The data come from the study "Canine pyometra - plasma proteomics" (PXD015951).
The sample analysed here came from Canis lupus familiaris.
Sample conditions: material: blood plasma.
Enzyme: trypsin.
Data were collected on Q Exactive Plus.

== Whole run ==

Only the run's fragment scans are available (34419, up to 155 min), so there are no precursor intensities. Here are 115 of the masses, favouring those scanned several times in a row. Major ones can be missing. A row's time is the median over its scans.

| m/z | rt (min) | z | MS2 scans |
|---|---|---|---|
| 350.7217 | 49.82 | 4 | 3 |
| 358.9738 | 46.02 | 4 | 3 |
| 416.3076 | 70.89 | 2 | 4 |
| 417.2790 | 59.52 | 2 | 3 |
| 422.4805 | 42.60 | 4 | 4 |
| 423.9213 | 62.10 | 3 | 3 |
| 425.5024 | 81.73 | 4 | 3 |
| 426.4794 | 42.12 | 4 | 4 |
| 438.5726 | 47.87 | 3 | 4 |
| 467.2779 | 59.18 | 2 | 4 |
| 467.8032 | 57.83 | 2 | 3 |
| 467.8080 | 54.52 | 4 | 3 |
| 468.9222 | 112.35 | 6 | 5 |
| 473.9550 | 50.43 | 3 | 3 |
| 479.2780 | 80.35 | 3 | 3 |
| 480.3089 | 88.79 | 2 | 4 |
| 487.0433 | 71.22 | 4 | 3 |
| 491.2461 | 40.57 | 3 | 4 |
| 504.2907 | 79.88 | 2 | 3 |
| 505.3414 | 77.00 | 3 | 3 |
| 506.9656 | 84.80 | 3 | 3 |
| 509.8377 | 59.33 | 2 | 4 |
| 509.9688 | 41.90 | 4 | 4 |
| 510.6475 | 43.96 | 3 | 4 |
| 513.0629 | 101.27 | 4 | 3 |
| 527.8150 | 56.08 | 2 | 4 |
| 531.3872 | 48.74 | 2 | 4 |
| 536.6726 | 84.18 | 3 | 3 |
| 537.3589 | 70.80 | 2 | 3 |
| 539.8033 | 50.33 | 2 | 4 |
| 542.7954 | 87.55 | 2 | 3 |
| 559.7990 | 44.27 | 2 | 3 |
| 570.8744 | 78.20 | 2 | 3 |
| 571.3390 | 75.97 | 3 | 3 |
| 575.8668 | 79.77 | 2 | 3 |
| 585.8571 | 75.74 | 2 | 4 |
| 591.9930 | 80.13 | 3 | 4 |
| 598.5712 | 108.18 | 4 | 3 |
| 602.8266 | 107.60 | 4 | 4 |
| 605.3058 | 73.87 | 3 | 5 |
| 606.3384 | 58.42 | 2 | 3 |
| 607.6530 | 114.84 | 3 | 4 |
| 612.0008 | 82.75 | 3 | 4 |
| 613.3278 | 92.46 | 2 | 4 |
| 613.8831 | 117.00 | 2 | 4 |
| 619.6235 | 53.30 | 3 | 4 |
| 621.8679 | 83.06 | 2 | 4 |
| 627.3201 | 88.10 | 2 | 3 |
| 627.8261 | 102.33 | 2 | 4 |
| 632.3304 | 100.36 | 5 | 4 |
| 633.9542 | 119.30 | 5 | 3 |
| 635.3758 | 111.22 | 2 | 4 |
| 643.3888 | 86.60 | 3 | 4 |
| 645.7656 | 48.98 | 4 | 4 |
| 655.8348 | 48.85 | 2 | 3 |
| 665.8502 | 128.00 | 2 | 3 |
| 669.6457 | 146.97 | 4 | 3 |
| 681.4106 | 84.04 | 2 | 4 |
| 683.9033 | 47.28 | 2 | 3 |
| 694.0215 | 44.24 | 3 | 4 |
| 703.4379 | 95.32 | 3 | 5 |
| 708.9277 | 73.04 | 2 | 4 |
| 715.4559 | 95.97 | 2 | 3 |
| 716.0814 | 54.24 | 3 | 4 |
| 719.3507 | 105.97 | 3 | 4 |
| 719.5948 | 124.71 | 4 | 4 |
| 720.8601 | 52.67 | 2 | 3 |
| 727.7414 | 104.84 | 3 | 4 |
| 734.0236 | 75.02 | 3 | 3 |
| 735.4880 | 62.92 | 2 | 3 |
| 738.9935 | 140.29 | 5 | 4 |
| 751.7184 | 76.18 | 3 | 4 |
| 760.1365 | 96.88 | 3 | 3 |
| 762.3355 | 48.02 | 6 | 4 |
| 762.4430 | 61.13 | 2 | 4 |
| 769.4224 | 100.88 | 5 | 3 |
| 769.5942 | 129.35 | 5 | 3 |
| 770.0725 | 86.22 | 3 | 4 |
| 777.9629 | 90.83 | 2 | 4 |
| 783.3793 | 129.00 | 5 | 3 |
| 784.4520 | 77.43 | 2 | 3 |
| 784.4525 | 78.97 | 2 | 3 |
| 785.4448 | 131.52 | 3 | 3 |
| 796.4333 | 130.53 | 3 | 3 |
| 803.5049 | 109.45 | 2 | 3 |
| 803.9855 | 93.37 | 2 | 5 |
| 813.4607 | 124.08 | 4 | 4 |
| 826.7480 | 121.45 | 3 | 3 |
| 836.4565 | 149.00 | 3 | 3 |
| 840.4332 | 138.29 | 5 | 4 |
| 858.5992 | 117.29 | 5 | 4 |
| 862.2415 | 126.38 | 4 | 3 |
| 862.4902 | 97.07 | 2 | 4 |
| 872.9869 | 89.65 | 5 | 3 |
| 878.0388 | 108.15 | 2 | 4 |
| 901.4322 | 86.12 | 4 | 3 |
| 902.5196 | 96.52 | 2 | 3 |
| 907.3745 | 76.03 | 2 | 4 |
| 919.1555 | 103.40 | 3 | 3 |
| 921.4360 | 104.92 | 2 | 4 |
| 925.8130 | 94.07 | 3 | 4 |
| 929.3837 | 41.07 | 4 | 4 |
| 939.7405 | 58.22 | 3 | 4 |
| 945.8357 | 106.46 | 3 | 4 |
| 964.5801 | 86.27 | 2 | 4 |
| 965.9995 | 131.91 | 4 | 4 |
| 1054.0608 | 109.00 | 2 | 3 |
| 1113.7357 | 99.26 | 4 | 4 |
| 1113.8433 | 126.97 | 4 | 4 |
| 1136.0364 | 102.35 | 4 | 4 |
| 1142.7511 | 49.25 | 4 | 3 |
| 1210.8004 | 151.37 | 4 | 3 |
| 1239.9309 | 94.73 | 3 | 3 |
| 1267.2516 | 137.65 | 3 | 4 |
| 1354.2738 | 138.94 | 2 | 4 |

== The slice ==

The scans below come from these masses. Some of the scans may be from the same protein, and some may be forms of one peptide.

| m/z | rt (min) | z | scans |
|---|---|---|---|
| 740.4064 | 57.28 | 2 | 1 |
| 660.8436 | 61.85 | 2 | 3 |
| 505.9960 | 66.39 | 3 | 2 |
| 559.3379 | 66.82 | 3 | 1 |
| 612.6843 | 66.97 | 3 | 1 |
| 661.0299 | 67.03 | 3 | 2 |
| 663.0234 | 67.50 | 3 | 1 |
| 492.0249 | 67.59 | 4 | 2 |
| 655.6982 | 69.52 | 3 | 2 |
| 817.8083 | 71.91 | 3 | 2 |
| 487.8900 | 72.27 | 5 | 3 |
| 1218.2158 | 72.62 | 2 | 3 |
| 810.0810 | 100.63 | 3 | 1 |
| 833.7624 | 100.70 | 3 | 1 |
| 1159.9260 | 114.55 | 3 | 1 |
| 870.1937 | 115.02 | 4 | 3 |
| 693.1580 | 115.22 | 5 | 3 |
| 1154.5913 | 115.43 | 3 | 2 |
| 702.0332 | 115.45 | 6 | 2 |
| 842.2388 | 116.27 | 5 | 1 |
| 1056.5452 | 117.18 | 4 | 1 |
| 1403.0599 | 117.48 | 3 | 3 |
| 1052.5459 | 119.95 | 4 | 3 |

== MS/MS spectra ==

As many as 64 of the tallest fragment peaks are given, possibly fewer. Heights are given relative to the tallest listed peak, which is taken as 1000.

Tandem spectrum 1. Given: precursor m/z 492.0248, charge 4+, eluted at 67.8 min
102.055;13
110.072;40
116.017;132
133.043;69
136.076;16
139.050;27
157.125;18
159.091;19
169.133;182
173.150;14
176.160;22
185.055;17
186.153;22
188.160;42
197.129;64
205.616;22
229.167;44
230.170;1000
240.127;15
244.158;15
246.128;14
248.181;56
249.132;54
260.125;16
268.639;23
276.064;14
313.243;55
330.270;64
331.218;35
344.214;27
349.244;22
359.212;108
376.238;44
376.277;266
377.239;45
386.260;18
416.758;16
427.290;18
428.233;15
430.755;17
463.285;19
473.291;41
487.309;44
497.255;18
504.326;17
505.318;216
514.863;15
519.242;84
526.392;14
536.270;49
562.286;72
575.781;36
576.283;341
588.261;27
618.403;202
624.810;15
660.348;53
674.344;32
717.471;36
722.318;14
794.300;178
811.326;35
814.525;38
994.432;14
Explained peaks: 376.277 = y1; 505.318 = y2; 618.403 = y3; 717.471 = y4; 814.525 = y5; 359.212 = b1; 519.242 = b2; 794.300 = b4; 576.283 = b5^2; 624.810 = b6^2; 674.344 = b7^2; 487.309 = y2-H2O; 244.158 = y2-H2O^2; 331.218 = a1; 102.055 = immonium E; 133.043 = immonium C(cam); 230.170 = whole tag
Likeliest peptide: [TMT6plex]-EC[Carbamidomethyl]C[Carbamidomethyl]DK[TMT6plex]PVLEK[TMT6plex]
Conf.: very high
From: Albumin (ALB, P49822)

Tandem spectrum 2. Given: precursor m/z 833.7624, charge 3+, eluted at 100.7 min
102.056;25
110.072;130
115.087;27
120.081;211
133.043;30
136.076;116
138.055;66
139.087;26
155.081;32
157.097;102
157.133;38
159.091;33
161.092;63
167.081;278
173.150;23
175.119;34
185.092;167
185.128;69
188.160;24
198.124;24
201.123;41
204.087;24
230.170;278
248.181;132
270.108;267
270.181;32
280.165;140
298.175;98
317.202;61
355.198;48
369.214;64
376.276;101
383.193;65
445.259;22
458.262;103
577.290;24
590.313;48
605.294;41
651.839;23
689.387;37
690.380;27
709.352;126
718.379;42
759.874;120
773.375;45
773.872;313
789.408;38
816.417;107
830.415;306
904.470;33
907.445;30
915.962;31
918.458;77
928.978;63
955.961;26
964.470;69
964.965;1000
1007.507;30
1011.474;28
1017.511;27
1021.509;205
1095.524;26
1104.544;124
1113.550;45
Explained peaks: 161.092 = y2; 458.262 = y5; 317.202 = b1; 445.259 = b2; 605.294 = b3; 718.379 = b4; 789.408 = b5; 918.458 = b6; 651.839 = b9^2; 709.352 = b10^2; 773.872 = b11^2; 830.415 = b12^2; 907.445 = b14^2; 964.965 = b15^2; 1021.509 = b16^2; 1113.550 = b18^2; 955.961 = b15-H2O^2; 1104.544 = b18-H2O^2; 577.290 = a3; 690.380 = a4; 155.081 = int. PG; 157.097 = int. PS-CO; 157.133 = int. LA-CO; 167.081 = int. PS-H2O; 185.092 = int. PS; 185.128 = int. LA; 201.123 = int. SL; 270.108 = int. PGD; 280.165 = int. LPS-H2O; 298.175 = int. LPS; 369.214 = int. PSLA; 383.193 = int. LPGD; 102.056 = immonium E; 133.043 = immonium C(cam); 230.170 = whole tag
Likeliest peptide: [TMT6plex]-SQC[Carbamidomethyl]LAEVERDELPGDLPSLAA
Conf.: very high
From: Albumin (ALB, P49822)

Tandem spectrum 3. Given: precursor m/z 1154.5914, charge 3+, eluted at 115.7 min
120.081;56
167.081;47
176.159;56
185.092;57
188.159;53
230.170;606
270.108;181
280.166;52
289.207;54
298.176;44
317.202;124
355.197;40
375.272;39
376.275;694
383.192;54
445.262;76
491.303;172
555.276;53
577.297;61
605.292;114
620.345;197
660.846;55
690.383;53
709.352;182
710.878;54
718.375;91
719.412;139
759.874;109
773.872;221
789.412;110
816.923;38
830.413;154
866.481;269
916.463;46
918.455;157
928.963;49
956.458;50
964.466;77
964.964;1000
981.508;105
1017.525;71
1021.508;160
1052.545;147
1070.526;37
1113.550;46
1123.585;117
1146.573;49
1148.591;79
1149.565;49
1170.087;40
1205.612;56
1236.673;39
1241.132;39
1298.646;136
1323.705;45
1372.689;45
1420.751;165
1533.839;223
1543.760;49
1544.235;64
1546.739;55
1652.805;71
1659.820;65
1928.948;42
Against scan 2, this peptide measures about 962.49 Da heavier. Shared peaks include that scan's b5, b6, b10^2, b11^2, b12^2, b15^2, b16^2 and b18^2. Shifted by that mass: scan 2's y2 to 1123.585 (y8 here), y5 to 1420.751 (y11 here).
Explained peaks: 376.275 = y1; 491.303 = y2; 620.345 = y3; 719.412 = y4; 866.481 = y5; 981.508 = y6; 1052.545 = y7; 1123.585 = y8; 1236.673 = y9; 1323.705 = y10; 1420.751 = y11; 710.878 = y11^2; 1533.839 = y12; 1372.689 = y23^2; 317.202 = b1; 445.262 = b2; 605.292 = b3; 718.375 = b4; 789.412 = b5; 918.455 = b6; 1017.525 = b7; 1146.573 = b8; 709.352 = b10^2; 1546.739 = b11; 773.872 = b11^2; 1659.820 = b12; 830.413 = b12^2; 964.964 = b15^2; 1021.508 = b16^2; 1113.550 = b18^2; 1170.087 = b19^2; 1205.612 = b20^2; 1241.132 = b21^2; 1298.646 = b22^2; 956.458 = b15-NH3^2; 289.207 = a1; 577.297 = a3; 690.383 = a4; 1148.591 = precursor-H2O^3; 167.081 = int. PS-H2O; 185.092 = int. PS; 270.108 = int. PGD; 280.166 = int. LPS-H2O; 298.176 = int. LPS; 383.192 = int. LPGD; 555.276 = int. PSLAAD; 120.081 = immonium F; 230.170 = whole tag
Likeliest peptide: [TMT6plex]-SQC[Carbamidomethyl]LAEVERDELPGDLPSLAADFVEDK[TMT6plex]
Conf.: very high
From: Albumin (ALB, P49822)

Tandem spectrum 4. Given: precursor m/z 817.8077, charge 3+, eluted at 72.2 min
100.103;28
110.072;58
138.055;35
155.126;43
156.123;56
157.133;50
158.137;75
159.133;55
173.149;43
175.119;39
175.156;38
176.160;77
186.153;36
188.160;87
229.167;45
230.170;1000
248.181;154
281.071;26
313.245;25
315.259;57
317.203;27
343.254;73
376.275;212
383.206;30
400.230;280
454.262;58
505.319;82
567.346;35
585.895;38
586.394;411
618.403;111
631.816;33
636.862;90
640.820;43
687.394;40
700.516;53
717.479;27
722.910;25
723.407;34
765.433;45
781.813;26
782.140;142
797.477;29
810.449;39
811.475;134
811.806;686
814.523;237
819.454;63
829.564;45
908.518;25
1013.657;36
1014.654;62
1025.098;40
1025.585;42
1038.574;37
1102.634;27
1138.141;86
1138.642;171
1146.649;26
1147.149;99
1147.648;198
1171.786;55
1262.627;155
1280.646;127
Explained peaks: -
Likeliest peptide: no confident match

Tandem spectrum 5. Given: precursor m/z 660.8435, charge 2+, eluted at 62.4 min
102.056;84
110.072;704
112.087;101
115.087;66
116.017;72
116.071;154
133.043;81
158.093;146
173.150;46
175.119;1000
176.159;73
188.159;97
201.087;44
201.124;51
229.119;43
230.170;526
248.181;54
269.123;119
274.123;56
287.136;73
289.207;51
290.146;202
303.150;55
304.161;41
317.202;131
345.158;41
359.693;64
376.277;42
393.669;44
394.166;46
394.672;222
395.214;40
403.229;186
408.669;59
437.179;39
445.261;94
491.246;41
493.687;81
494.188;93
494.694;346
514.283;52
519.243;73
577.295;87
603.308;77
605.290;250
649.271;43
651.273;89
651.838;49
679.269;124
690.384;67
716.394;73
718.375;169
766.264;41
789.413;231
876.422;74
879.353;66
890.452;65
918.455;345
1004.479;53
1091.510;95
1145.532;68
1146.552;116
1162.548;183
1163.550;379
Relative to scan 2, this peptide measures about 1178.59 Da lighter. The peaks in common include scan 2's b1, b2, b3, b4, b5 and b6.
Explained peaks: 175.119 = y1; 304.161 = y2; 403.229 = y3; 603.308 = y5; 716.394 = y6; 876.422 = y7; 1004.479 = y8; 317.202 = b1; 445.261 = b2; 605.290 = b3; 718.375 = b4; 789.413 = b5; 918.455 = b6; 158.093 = y1-NH3; 287.136 = y2-NH3; 289.207 = a1; 577.295 = a3; 690.384 = a4; 651.838 = precursor-H2O^2; 345.158 = int. C[Carbamidomethyl]LA; 102.056 = immonium E; 112.087 = immonium R-NH3; 133.043 = immonium C(cam); 230.170 = whole tag
Likeliest peptide: [TMT6plex]-SQC[Carbamidomethyl]LAEVER
Conf.: very high
From: Albumin (ALB, P49822)

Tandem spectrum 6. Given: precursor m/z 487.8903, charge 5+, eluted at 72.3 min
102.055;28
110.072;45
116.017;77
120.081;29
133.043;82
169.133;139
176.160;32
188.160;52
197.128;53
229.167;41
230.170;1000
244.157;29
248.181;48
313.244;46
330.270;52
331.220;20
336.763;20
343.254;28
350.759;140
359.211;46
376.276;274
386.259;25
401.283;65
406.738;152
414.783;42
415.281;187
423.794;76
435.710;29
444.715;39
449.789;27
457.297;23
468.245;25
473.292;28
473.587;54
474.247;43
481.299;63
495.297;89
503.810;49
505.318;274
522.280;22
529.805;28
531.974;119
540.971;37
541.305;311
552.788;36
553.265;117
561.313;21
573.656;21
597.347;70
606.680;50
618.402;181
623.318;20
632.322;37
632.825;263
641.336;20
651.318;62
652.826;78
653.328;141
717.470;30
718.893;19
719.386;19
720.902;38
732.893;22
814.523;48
Relative to scan 1, this peptide measures about 470.35 Da heavier. The peaks in common include scan 1's y1, y2, y3, y4 and y5.
Explained peaks: 376.276 = y1; 505.318 = y2; 618.402 = y3; 717.470 = y4; 814.523 = y5; 343.254 = b1; 350.759 = b2^2; 415.281 = b3^2; 495.297 = b4^2; 632.825 = b6^2; 541.305 = b7^3; 573.656 = b8^3; 606.680 = b9^3; 244.157 = y2-H2O^2; 102.055 = immonium E; 133.043 = immonium C(cam); 230.170 = whole tag
Likeliest peptide: [TMT6plex]-LK[TMT6plex]EC[Carbamidomethyl]C[Carbamidomethyl]DK[TMT6plex]PVLEK[TMT6plex]
Conf.: very high
From: Albumin (ALB, P49822)

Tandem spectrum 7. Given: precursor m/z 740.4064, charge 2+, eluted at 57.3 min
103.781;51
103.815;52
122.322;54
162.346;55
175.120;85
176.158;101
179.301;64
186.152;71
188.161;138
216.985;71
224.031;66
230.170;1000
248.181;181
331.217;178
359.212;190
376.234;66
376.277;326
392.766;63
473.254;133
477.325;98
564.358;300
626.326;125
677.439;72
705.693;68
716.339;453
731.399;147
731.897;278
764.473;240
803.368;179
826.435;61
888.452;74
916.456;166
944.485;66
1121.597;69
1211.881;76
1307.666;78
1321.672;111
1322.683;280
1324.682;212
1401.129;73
Explained peaks: 376.277 = y1; 477.325 = y2; 564.358 = y3; 677.439 = y4; 764.473 = y5; 1121.597 = y8; 359.212 = b1; 473.254 = b2; 716.339 = b4; 803.368 = b5; 916.456 = b6; 331.217 = a1; 731.399 = precursor-H2O^2; 731.897 = precursor-NH3^2; 230.170 = whole tag
Likeliest peptide: [TMT6plex]-ENQDSISTK[TMT6plex]
Conf.: very high
From: Albumin (ALB, P49822)

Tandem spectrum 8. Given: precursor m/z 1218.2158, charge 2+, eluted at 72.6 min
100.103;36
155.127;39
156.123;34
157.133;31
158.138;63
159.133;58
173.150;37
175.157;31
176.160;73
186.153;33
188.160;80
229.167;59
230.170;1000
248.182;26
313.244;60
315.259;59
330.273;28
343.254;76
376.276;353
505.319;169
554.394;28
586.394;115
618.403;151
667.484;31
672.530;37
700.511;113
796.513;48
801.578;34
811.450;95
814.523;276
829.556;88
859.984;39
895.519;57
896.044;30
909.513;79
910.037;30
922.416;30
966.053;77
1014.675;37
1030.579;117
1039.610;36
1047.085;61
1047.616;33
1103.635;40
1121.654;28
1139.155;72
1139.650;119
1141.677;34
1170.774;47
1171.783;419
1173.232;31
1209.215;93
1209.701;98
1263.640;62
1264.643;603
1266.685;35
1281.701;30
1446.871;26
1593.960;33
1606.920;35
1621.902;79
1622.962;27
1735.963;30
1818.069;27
The same neutral mass as scan 6, in a different charge state and at about the same time. The peaks in common include that scan's b1, y1, y2, y3 and y5.
Explained peaks: 376.276 = y1; 505.319 = y2; 618.403 = y3; 814.523 = y5; 1171.783 = y6; 586.394 = y6^2; 1047.085 = y11^2; 343.254 = b1; 700.511 = b2; 829.556 = b3; 1264.643 = b6; 1621.902 = b7; 811.450 = b7^2; 859.984 = b8^2; 909.513 = b9^2; 966.053 = b10^2; 1030.579 = b11^2; 796.513 = y5-H2O; 315.259 = a1; 1209.215 = precursor-H2O^2; 1209.701 = precursor-NH3^2; 230.170 = whole tag
Likeliest peptide: [TMT6plex]-LK[TMT6plex]EC[Carbamidomethyl]C[Carbamidomethyl]DK[TMT6plex]PVLEK[TMT6plex]
Conf.: very high
From: Albumin (ALB, P49822)

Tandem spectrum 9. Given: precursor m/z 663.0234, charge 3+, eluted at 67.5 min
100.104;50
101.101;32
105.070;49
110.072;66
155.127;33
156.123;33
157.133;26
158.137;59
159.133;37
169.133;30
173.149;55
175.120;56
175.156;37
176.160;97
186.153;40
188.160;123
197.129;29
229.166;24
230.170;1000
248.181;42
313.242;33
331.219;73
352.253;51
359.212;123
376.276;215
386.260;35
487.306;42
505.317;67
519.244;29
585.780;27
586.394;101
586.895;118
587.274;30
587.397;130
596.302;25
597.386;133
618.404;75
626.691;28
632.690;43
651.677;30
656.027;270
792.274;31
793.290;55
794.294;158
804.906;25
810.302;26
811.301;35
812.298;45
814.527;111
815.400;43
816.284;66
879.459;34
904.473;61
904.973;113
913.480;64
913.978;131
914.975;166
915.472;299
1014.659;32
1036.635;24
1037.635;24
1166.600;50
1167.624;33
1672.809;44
Against scan 1, this peptide measures about 21.98 Da heavier. The peaks in common include scan 1's b1, b2, y1, y2, y3 and y5. Shifted by that mass, divided by the ion's charge: scan 1's b4 to 816.284, b5^2 to 587.274.
Explained peaks: 376.276 = y1; 505.317 = y2; 618.404 = y3; 814.527 = y5; 586.394 = y6^2; 359.212 = b1; 519.244 = b2; 816.284 = b4; 587.274 = b5^2; 487.306 = y2-H2O; 331.219 = a1; 230.170 = whole tag; 586.895 = y6^2 13C; 587.397 = y6^2 13C2
Likeliest peptide: [TMT6plex]-EC[Carbamidomethyl]C[Carbamidomethyl]DK[TMT6plex]PVLEK[TMT6plex] with a sodium ion in place of a proton (+21.982 Da) (unlocalised)
Conf.: high
From: Albumin (ALB, P49822)

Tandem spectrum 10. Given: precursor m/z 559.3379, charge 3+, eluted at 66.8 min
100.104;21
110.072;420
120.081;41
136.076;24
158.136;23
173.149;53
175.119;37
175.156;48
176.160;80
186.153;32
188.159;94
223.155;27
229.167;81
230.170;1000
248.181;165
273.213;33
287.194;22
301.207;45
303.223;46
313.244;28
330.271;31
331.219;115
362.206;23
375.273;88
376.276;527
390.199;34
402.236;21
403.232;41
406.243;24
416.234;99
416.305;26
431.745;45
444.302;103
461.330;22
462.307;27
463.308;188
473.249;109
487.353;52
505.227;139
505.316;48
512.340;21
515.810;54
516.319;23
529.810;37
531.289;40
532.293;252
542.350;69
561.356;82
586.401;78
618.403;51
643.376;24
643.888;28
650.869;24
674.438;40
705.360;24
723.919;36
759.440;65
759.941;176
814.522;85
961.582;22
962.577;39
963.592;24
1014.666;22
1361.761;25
Relative to scan 1, the neutral mass is about 289.08 Da lighter. Shared peaks include that scan's y1, y2, y3 and y5. Moved by the same mass, divided by the ion's charge: that scan's b4 to 505.227 (b2 here), b5^2 to 431.745 (b3^2 here), b7^2 to 529.810 (b5^2 here).
Explained peaks: 376.276 = y1; 505.316 = y2; 618.403 = y3; 814.522 = y5; 390.199 = b1; 505.227 = b2; 431.745 = b3^2; 529.810 = b5^2; 650.869 = b7^2; 362.206 = a1; 230.170 = whole tag
Likeliest peptide: [TMT6plex]-C[Carbamidomethyl]DK[TMT6plex]PVLEK[TMT6plex]
Conf.: very high
From: Albumin (ALB, P49822)

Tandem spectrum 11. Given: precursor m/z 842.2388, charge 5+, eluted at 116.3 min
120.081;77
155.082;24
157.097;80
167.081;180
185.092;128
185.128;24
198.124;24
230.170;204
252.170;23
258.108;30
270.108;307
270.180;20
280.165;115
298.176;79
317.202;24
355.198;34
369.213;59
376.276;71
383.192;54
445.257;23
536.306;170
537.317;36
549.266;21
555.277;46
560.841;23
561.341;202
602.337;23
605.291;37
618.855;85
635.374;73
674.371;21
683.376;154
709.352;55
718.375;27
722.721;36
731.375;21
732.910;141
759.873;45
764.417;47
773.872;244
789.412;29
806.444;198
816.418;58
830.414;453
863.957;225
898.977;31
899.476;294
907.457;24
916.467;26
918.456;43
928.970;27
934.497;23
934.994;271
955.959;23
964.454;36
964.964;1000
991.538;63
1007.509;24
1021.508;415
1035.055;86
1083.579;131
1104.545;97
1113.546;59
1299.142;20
Relative to scan 3, the neutral mass is about 745.41 Da heavier. The peaks in common include that scan's b6, b10^2, b11^2, b12^2, b15^2, b16^2, b18^2 and y1. Shifted by that mass, divided by the ion's charge: scan 3's y11^2 to 1083.579 (y15^2 here).
Explained peaks: 376.276 = y1; 536.306 = y2; 635.374 = y3; 764.417 = y4; 561.341 = y5^2; 618.855 = y6^2; 683.376 = y7^2; 732.910 = y8^2; 806.444 = y9^2; 863.957 = y10^2; 899.476 = y11^2; 934.994 = y12^2; 991.538 = y13^2; 1035.055 = y14^2; 1083.579 = y15^2; 722.721 = y15^3; 317.202 = b1; 445.257 = b2; 605.291 = b3; 718.375 = b4; 789.412 = b5; 918.456 = b6; 709.352 = b10^2; 773.872 = b11^2; 830.414 = b12^2; 907.457 = b14^2; 964.964 = b15^2; 1021.508 = b16^2; 1113.546 = b18^2; 674.371 = y7-H2O^2; 955.959 = b15-H2O^2; 1104.545 = b18-H2O^2; 155.082 = int. PG; 157.097 = int. PS-CO; 167.081 = int. PS-H2O; 185.092 = int. PS; 185.128 = int. LA; 258.108 = int. AAD; 270.108 = int. PGD; 280.165 = int. LPS-H2O; 298.176 = int. LPS; 369.213 = int. PSLA; 383.192 = int. LPGD; 555.277 = int. PSLAAD; 602.337 = int. EDK[TMT6plex]; 731.375 = int. EDK[TMT6plex]E; 120.081 = immonium F; 230.170 = whole tag
Likeliest peptide: [TMT6plex]-SQC[Carbamidomethyl]LAEVERDELPGDLPSLAADFVEDK[TMT6plex]EVC[Carbamidomethyl]K[TMT6plex]
Conf.: very high
From: Albumin (ALB, P49822)

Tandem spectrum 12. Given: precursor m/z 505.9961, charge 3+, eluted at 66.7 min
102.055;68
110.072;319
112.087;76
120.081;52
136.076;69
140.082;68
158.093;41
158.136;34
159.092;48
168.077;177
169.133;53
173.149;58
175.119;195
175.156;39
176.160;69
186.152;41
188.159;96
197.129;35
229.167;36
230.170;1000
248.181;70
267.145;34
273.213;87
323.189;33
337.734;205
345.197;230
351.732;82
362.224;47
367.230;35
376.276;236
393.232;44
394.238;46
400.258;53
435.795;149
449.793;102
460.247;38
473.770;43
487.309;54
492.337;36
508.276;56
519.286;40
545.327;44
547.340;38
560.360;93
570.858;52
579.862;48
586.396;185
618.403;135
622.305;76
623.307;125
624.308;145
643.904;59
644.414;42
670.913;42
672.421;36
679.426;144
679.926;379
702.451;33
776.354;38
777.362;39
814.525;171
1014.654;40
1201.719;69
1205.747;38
Compared with scan 10, this peptide measures about 160.03 Da lighter. Shared peaks include scan 10's y1, y3 and y5. Shifted by that mass, divided by the ion's charge: that scan's b2 to 345.197 (b1 here), b3^2 to 351.732 (b2^2 here), b5^2 to 449.793 (b4^2 here), b7^2 to 570.858 (b6^2 here).
Explained peaks: 376.276 = y1; 618.403 = y3; 814.525 = y5; 586.396 = y6^2; 345.197 = b1; 702.451 = b2; 351.732 = b2^2; 400.258 = b3^2; 449.793 = b4^2; 570.858 = b6^2; 487.309 = y2-H2O; 102.055 = immonium E; 230.170 = whole tag
Likeliest peptide: [TMT6plex]-DK[TMT6plex]PVLEK[TMT6plex]
Conf.: high
From: Albumin (ALB, P49822)

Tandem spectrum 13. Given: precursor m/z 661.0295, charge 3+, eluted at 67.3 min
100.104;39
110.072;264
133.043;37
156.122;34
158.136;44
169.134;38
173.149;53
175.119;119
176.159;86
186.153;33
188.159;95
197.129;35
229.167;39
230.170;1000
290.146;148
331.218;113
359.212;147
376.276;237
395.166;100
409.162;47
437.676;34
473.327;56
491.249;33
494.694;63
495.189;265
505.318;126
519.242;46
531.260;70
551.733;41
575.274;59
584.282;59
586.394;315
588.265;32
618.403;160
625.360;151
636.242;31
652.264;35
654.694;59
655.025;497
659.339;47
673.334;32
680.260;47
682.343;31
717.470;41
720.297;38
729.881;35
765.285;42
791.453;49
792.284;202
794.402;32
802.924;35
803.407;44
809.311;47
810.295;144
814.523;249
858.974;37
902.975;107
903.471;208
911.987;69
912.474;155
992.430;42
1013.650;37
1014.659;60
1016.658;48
Explained peaks: -
Likeliest peptide: no reliable match

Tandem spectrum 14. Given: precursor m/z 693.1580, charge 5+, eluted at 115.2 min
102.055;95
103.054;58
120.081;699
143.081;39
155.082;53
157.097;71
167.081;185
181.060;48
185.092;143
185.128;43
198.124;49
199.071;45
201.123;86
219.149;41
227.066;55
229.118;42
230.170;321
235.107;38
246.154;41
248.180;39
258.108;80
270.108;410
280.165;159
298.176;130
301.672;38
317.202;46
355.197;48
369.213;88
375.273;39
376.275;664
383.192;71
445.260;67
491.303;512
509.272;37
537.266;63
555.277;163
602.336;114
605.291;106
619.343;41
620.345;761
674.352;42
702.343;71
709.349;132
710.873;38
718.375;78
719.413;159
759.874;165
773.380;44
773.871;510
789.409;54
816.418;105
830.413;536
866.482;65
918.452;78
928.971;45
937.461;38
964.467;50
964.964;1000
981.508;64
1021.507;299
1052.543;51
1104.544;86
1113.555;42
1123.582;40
Same neutral mass as scan 3, at another charge and at about the same time. The peaks in common include that scan's y2, y3, y4, y5, y6, y7, y8 and y11^2.
Explained peaks: 376.275 = y1; 491.303 = y2; 246.154 = y2^2; 620.345 = y3; 719.413 = y4; 866.482 = y5; 981.508 = y6; 1052.543 = y7; 1123.582 = y8; 710.873 = y11^2; 317.202 = b1; 445.260 = b2; 605.291 = b3; 718.375 = b4; 789.409 = b5; 918.452 = b6; 709.349 = b10^2; 773.871 = b11^2; 830.413 = b12^2; 964.964 = b15^2; 1021.507 = b16^2; 1113.555 = b18^2; 602.336 = y3-H2O; 301.672 = y3-H2O^2; 816.418 = y13-NH3^2; 1104.544 = b18-H2O^2; 143.081 = int. AA; 155.082 = int. PG; 157.097 = int. PS-CO; 167.081 = int. PS-H2O; 185.092 = int. PS; 185.128 = int. LA; 201.123 = int. SL; 229.118 = int. EV; 258.108 = int. AAD; 270.108 = int. PGD; 280.165 = int. LPS-H2O; 298.176 = int. LPS; 369.213 = int. PSLA; 383.192 = int. LPGD; 555.277 = int. PSLAAD; 102.055 = immonium E; 120.081 = immonium F; 230.170 = whole tag
Likeliest peptide: [TMT6plex]-SQC[Carbamidomethyl]LAEVERDELPGDLPSLAADFVEDK[TMT6plex]
Conf.: very high
From: Albumin (ALB, P49822)

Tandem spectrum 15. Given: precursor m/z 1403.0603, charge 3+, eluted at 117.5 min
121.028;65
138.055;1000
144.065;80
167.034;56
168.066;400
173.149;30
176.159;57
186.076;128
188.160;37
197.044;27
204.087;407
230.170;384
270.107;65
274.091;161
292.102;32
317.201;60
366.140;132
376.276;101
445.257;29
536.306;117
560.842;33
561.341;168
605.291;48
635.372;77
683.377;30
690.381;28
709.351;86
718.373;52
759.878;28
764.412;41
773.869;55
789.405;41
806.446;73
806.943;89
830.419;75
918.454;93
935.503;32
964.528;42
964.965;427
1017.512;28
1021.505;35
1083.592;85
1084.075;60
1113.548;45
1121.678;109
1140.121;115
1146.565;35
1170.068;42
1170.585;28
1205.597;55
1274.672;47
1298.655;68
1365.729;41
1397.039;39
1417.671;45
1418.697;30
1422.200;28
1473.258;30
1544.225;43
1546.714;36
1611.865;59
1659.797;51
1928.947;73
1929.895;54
Same neutral mass as scan 11, in a different charge state. Shared peaks include scan 11's y1, y2, y3, y4, y5^2, y7^2, y9^2 and y15^2.
Explained peaks: 376.276 = y1; 536.306 = y2; 635.372 = y3; 764.412 = y4; 1121.678 = y5; 561.341 = y5^2; 1365.729 = y7; 683.377 = y7^2; 1611.865 = y9; 806.446 = y9^2; 1083.592 = y15^2; 1140.121 = y16^2; 1274.672 = y19^2; 317.201 = b1; 445.257 = b2; 605.291 = b3; 718.373 = b4; 789.405 = b5; 918.454 = b6; 1017.512 = b7; 1146.565 = b8; 1417.671 = b10; 709.351 = b10^2; 1546.714 = b11; 773.869 = b11^2; 1659.797 = b12; 830.419 = b12^2; 1928.947 = b15; 964.965 = b15^2; 1021.505 = b16^2; 1113.548 = b18^2; 1170.068 = b19^2; 1205.597 = b20^2; 1298.655 = b22^2; 690.381 = a4; 1397.039 = precursor-H2O^3; 270.107 = int. PGD; 230.170 = whole tag; 806.943 = y9^2 13C
Likeliest peptide: [TMT6plex]-SQC[Carbamidomethyl]LAEVERDELPGDLPSLAADFVEDK[TMT6plex]EVC[Carbamidomethyl]K[TMT6plex]
Conf.: very high
From: Albumin (ALB, P49822)

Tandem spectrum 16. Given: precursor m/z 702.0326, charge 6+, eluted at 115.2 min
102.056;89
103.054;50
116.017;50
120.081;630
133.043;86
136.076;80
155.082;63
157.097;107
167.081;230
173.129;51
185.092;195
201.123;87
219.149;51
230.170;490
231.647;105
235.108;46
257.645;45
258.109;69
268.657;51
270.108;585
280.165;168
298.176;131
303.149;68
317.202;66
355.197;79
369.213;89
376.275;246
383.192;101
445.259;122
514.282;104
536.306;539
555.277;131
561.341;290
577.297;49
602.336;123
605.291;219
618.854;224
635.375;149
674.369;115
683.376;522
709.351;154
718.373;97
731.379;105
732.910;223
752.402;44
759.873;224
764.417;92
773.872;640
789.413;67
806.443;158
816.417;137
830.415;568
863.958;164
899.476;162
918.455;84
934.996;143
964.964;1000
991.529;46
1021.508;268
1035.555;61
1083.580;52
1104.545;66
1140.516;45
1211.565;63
The same neutral mass as scan 11, at another charge. Recurring here: that scan's y7^2, y8^2, y9^2, y10^2, y11^2, y12^2, y13^2 and y15^2.
Explained peaks: 376.275 = y1; 536.306 = y2; 268.657 = y2^2; 635.375 = y3; 764.417 = y4; 561.341 = y5^2; 618.854 = y6^2; 683.376 = y7^2; 732.910 = y8^2; 806.443 = y9^2; 863.958 = y10^2; 899.476 = y11^2; 934.996 = y12^2; 991.529 = y13^2; 1083.580 = y15^2; 317.202 = b1; 445.259 = b2; 605.291 = b3; 718.373 = b4; 789.413 = b5; 918.455 = b6; 709.351 = b10^2; 773.872 = b11^2; 830.415 = b12^2; 964.964 = b15^2; 1021.508 = b16^2; 674.369 = y7-H2O^2; 1104.545 = b18-H2O^2; 577.297 = a3; 155.082 = int. PG; 157.097 = int. PS-CO; 167.081 = int. PS-H2O; 173.129 = int. SL-CO; 185.092 = int. PS; 201.123 = int. SL; 258.109 = int. AAD; 270.108 = int. PGD; 280.165 = int. LPS-H2O; 298.176 = int. LPS; 369.213 = int. PSLA; 383.192 = int. LPGD; 555.277 = int. PSLAAD; 602.336 = int. EDK[TMT6plex]; 731.379 = int. EDK[TMT6plex]E; 102.056 = immonium E; 120.081 = immonium F; 133.043 = immonium C(cam); 230.170 = whole tag
Likeliest peptide: [TMT6plex]-SQC[Carbamidomethyl]LAEVERDELPGDLPSLAADFVEDK[TMT6plex]EVC[Carbamidomethyl]K[TMT6plex]
Conf.: very high
From: Albumin (ALB, P49822)

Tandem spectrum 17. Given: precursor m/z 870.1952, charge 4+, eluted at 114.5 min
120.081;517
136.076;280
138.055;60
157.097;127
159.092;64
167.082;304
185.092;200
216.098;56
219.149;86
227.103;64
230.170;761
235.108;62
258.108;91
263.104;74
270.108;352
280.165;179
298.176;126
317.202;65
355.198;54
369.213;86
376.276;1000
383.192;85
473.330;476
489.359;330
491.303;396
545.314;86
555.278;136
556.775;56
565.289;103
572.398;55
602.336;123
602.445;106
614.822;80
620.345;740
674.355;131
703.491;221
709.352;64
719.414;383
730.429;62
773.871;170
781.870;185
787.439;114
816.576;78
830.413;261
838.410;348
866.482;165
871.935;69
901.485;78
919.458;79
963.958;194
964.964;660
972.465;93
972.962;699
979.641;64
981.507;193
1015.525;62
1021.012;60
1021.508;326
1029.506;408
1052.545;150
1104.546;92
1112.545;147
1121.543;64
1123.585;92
Compared with scan 14, the neutral mass is about 16.00 Da heavier. Recurring here: that scan's y1, y2, y3, y4, y5, y6, y7 and y8. Moved by the same mass, divided by the ion's charge: that scan's b15^2 to 972.962, b16^2 to 1029.506, b18^2 to 1121.543.
Explained peaks: 376.276 = y1; 491.303 = y2; 620.345 = y3; 719.414 = y4; 866.482 = y5; 981.507 = y6; 1052.545 = y7; 1123.585 = y8; 317.202 = b1; 709.352 = b10^2; 773.871 = b11^2; 830.413 = b12^2; 972.962 = b15^2; 1029.506 = b16^2; 1121.543 = b18^2; 602.336 = y3-H2O; 963.958 = b15-H2O^2; 1112.545 = b18-H2O^2; 157.097 = int. PS-CO; 167.082 = int. PS-H2O; 185.092 = int. PS; 235.108 = int. DF-CO; 258.108 = int. AAD; 263.104 = int. DF; 280.165 = int. LPS-H2O; 298.176 = int. LPS; 369.213 = int. PSLA; 383.192 = int. GDLP; 555.278 = int. PSLAAD; 120.081 = immonium F; 230.170 = whole tag
Likeliest peptide: [TMT6plex]-SQC[Carbamidomethyl]LAEVERDELP[Oxidation]GDLPSLAADFVEDK[TMT6plex]
Conf.: low
From: Albumin (ALB, P49822), if the peptide is right

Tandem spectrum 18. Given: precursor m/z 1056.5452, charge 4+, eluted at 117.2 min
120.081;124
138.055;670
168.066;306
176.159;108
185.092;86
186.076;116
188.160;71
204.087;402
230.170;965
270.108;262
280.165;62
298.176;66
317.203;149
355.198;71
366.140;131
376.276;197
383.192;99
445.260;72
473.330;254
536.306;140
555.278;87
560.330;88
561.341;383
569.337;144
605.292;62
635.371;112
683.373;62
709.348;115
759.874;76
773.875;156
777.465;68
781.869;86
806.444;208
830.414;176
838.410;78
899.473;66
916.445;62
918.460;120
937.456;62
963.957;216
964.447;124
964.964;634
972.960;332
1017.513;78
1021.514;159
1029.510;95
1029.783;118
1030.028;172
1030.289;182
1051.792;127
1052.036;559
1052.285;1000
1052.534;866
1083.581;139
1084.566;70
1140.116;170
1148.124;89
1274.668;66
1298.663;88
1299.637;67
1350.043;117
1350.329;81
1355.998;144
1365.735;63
Explained peaks: -
Likeliest peptide: no reliable match

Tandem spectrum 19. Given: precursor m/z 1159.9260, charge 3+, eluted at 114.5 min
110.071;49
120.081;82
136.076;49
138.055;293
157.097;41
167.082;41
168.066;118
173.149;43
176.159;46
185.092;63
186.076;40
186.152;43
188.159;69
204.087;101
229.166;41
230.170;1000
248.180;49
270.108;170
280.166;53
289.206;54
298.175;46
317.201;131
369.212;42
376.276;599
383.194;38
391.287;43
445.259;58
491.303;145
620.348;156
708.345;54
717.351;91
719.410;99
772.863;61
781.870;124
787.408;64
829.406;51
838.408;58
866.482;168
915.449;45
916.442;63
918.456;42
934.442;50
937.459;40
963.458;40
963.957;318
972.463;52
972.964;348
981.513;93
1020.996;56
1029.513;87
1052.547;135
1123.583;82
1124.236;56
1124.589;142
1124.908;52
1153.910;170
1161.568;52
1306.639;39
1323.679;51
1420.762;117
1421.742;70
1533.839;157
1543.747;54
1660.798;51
Explained peaks: -
Likeliest peptide: unidentified

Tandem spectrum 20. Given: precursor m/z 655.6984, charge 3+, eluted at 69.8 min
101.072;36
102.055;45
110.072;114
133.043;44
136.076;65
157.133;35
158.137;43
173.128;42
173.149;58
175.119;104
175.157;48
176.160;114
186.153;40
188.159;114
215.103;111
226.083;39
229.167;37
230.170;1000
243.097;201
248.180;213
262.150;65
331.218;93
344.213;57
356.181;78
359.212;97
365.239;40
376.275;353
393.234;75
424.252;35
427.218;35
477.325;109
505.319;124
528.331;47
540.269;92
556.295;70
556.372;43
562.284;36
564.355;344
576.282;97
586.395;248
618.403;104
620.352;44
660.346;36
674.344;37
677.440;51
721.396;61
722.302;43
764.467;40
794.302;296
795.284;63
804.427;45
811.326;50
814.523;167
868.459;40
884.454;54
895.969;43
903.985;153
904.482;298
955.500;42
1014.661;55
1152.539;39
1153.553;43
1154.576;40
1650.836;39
The same neutral mass as scan 1, in a different charge state, but 2 min later. Recurring here: scan 1's b1, b4, b5^2, b7^2, y1, y2, y3 and y5.
Explained peaks: 376.275 = y1; 505.319 = y2; 618.403 = y3; 814.523 = y5; 586.395 = y6^2; 359.212 = b1; 794.302 = b4; 576.282 = b5^2; 674.344 = b7^2; 331.218 = a1; 102.055 = immonium E; 133.043 = immonium C(cam); 230.170 = whole tag
Likeliest peptide: [TMT6plex]-EC[Carbamidomethyl]C[Carbamidomethyl]DK[TMT6plex]PVLEK[TMT6plex]
Conf.: very high
From: Albumin (ALB, P49822)

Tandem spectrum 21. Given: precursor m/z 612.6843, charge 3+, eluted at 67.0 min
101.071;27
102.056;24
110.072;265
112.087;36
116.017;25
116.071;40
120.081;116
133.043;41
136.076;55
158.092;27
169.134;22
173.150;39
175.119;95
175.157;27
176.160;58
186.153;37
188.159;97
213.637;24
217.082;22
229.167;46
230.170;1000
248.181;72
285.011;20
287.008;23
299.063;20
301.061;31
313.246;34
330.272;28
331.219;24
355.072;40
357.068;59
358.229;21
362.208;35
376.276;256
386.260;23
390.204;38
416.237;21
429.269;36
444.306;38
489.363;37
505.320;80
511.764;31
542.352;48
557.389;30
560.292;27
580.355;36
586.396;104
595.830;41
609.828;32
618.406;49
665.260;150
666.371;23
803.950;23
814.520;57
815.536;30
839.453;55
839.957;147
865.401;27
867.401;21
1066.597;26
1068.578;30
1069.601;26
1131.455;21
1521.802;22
Against scan 1, this peptide measures about 129.04 Da lighter. Recurring here: scan 1's y1, y2, y3 and y5. Shifted by that mass, divided by the ion's charge: that scan's b2 to 390.204 (b1 here), b4 to 665.260 (b3 here), b5^2 to 511.764 (b4^2 here), b6^2 to 560.292 (b5^2 here), b7^2 to 609.828 (b6^2 here).
Explained peaks: 376.276 = y1; 505.320 = y2; 618.406 = y3; 814.520 = y5; 586.396 = y6^2; 390.204 = b1; 665.260 = b3; 511.764 = b4^2; 560.292 = b5^2; 609.828 = b6^2; 666.371 = b7^2; 362.208 = a1; 102.056 = immonium E; 133.043 = immonium C(cam); 230.170 = whole tag
Likeliest peptide: [TMT6plex]-C[Carbamidomethyl]C[Carbamidomethyl]DK[TMT6plex]PVLEK[TMT6plex]
Conf.: very high
From: Albumin (ALB, P49822)

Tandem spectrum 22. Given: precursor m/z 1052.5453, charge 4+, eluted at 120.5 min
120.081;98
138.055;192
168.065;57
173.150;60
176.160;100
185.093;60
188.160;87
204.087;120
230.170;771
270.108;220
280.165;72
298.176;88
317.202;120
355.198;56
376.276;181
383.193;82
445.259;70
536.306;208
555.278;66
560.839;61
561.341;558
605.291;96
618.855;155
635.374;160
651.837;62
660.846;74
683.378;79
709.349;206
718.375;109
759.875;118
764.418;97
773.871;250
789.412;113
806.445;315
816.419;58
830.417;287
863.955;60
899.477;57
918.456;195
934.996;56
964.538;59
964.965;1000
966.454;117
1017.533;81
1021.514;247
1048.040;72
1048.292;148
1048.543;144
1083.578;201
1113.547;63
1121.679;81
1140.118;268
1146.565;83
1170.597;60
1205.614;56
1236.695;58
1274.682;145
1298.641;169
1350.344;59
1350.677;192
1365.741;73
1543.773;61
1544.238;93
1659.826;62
Same neutral mass as scan 16, at another charge, but 5 min later. The peaks in common include that scan's y5^2, y6^2, y7^2, y9^2, y10^2, y11^2, y12^2 and y15^2.
Explained peaks: 376.276 = y1; 536.306 = y2; 635.374 = y3; 764.418 = y4; 1121.679 = y5; 561.341 = y5^2; 1236.695 = y6; 618.855 = y6^2; 1365.741 = y7; 683.378 = y7^2; 806.445 = y9^2; 863.955 = y10^2; 899.477 = y11^2; 934.996 = y12^2; 1083.578 = y15^2; 1140.118 = y16^2; 1274.682 = y19^2; 317.202 = b1; 445.259 = b2; 605.291 = b3; 718.375 = b4; 789.412 = b5; 918.456 = b6; 1017.533 = b7; 1146.565 = b8; 651.837 = b9^2; 709.349 = b10^2; 773.871 = b11^2; 1659.826 = b12; 830.417 = b12^2; 964.965 = b15^2; 1021.514 = b16^2; 1113.547 = b18^2; 1205.614 = b20^2; 1298.641 = b22^2; 1048.040 = precursor-H2O^4; 1048.292 = precursor-NH3^4; 185.093 = int. PS; 270.108 = int. PGD; 280.165 = int. LPS-H2O; 298.176 = int. LPS; 383.193 = int. LPGD; 555.278 = int. PSLAAD; 120.081 = immonium F; 230.170 = whole tag; 1048.543 = precursor-NH3^4 13C
Likeliest peptide: [TMT6plex]-SQC[Carbamidomethyl]LAEVERDELPGDLPSLAADFVEDK[TMT6plex]EVC[Carbamidomethyl]K[TMT6plex]
Conf.: very high
From: Albumin (ALB, P49822)

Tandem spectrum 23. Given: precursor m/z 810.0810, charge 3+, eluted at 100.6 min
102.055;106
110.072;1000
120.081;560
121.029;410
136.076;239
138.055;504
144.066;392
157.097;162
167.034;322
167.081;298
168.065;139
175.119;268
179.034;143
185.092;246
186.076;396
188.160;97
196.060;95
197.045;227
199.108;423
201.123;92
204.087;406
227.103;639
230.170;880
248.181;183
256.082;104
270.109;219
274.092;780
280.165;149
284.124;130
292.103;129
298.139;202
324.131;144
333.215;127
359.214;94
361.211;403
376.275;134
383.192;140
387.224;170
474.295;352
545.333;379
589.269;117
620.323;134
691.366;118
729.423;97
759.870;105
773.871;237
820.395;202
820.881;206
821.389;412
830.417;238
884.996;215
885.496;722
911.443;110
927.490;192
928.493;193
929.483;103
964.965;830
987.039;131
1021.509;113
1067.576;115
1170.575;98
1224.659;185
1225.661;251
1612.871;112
Explained peaks: 387.224 = y4; 773.871 = b11^2; 830.417 = b12^2; 964.965 = b15^2; 1021.509 = b16^2; 102.055 = immonium E; 230.170 = whole tag
Likeliest peptide: [TMT6plex]-SQC[Carbamidomethyl]LAEVERDELPGDLPSLA
Conf.: low
From: Albumin (ALB, P49822), if the peptide is right

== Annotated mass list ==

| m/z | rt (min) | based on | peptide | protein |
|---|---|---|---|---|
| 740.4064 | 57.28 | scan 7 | [TMT6plex]-ENQDSISTK[TMT6plex] | ALB |
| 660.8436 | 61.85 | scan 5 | [TMT6plex]-SQC[Carbamidomethyl]LAEVER | ALB |
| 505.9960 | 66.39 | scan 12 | [TMT6plex]-DK[TMT6plex]PVLEK[TMT6plex] | ALB |
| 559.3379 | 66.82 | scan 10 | [TMT6plex]-C[Carbamidomethyl]DK[TMT6plex]PVLEK[TMT6plex] | ALB |
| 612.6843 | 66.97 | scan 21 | [TMT6plex]-C[Carbamidomethyl]C[Carbamidomethyl]DK[TMT6plex]PVLEK[TMT6plex] | ALB |
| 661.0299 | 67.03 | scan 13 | unassigned | - |
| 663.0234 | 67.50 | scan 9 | [TMT6plex]-EC[Carbamidomethyl]C[Carbamidomethyl]DK[TMT6plex]PVLEK[TMT6plex], carrying a sodium ion in place of a proton (+21.982 Da) at an undetermined site | ALB |
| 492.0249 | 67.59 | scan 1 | [TMT6plex]-EC[Carbamidomethyl]C[Carbamidomethyl]DK[TMT6plex]PVLEK[TMT6plex] | ALB |
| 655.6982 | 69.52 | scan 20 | [TMT6plex]-EC[Carbamidomethyl]C[Carbamidomethyl]DK[TMT6plex]PVLEK[TMT6plex] | ALB |
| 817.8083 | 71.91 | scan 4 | unassigned | - |
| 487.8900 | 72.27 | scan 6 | [TMT6plex]-LK[TMT6plex]EC[Carbamidomethyl]C[Carbamidomethyl]DK[TMT6plex]PVLEK[TMT6plex] | ALB |
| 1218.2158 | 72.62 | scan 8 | [TMT6plex]-LK[TMT6plex]EC[Carbamidomethyl]C[Carbamidomethyl]DK[TMT6plex]PVLEK[TMT6plex] | ALB |
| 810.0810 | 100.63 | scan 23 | [TMT6plex]-SQC[Carbamidomethyl]LAEVERDELPGDLPSLA (only a guess) | ALB, if the peptide is right |
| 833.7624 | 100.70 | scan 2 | [TMT6plex]-SQC[Carbamidomethyl]LAEVERDELPGDLPSLAA | ALB |
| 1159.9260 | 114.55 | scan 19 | unassigned | - |
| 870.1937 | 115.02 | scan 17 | [TMT6plex]-SQC[Carbamidomethyl]LAEVERDELP[Oxidation]GDLPSLAADFVEDK[TMT6plex] (uncertain) | ALB, if the peptide is right |
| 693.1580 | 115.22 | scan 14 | [TMT6plex]-SQC[Carbamidomethyl]LAEVERDELPGDLPSLAADFVEDK[TMT6plex] | ALB |
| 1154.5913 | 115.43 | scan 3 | [TMT6plex]-SQC[Carbamidomethyl]LAEVERDELPGDLPSLAADFVEDK[TMT6plex] | ALB |
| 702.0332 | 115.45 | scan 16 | [TMT6plex]-SQC[Carbamidomethyl]LAEVERDELPGDLPSLAADFVEDK[TMT6plex]EVC[Carbamidomethyl]K[TMT6plex] | ALB |
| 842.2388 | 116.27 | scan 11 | [TMT6plex]-SQC[Carbamidomethyl]LAEVERDELPGDLPSLAADFVEDK[TMT6plex]EVC[Carbamidomethyl]K[TMT6plex] | ALB |
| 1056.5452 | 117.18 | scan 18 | unassigned | - |
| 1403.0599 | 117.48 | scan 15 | [TMT6plex]-SQC[Carbamidomethyl]LAEVERDELPGDLPSLAADFVEDK[TMT6plex]EVC[Carbamidomethyl]K[TMT6plex] | ALB |
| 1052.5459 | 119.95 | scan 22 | [TMT6plex]-SQC[Carbamidomethyl]LAEVERDELPGDLPSLAADFVEDK[TMT6plex]EVC[Carbamidomethyl]K[TMT6plex] | ALB |

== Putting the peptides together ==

- Scans 1, 2, 3, 5, 6, 7, 8, 9, 10, 11, 12, 14, 15, 16, 20, 21 and 22: 10 peptides of Albumin (ALB, P49822). These scans cover residues 290-341 of its 608 residues. Scans 17 and 23 may belong here too.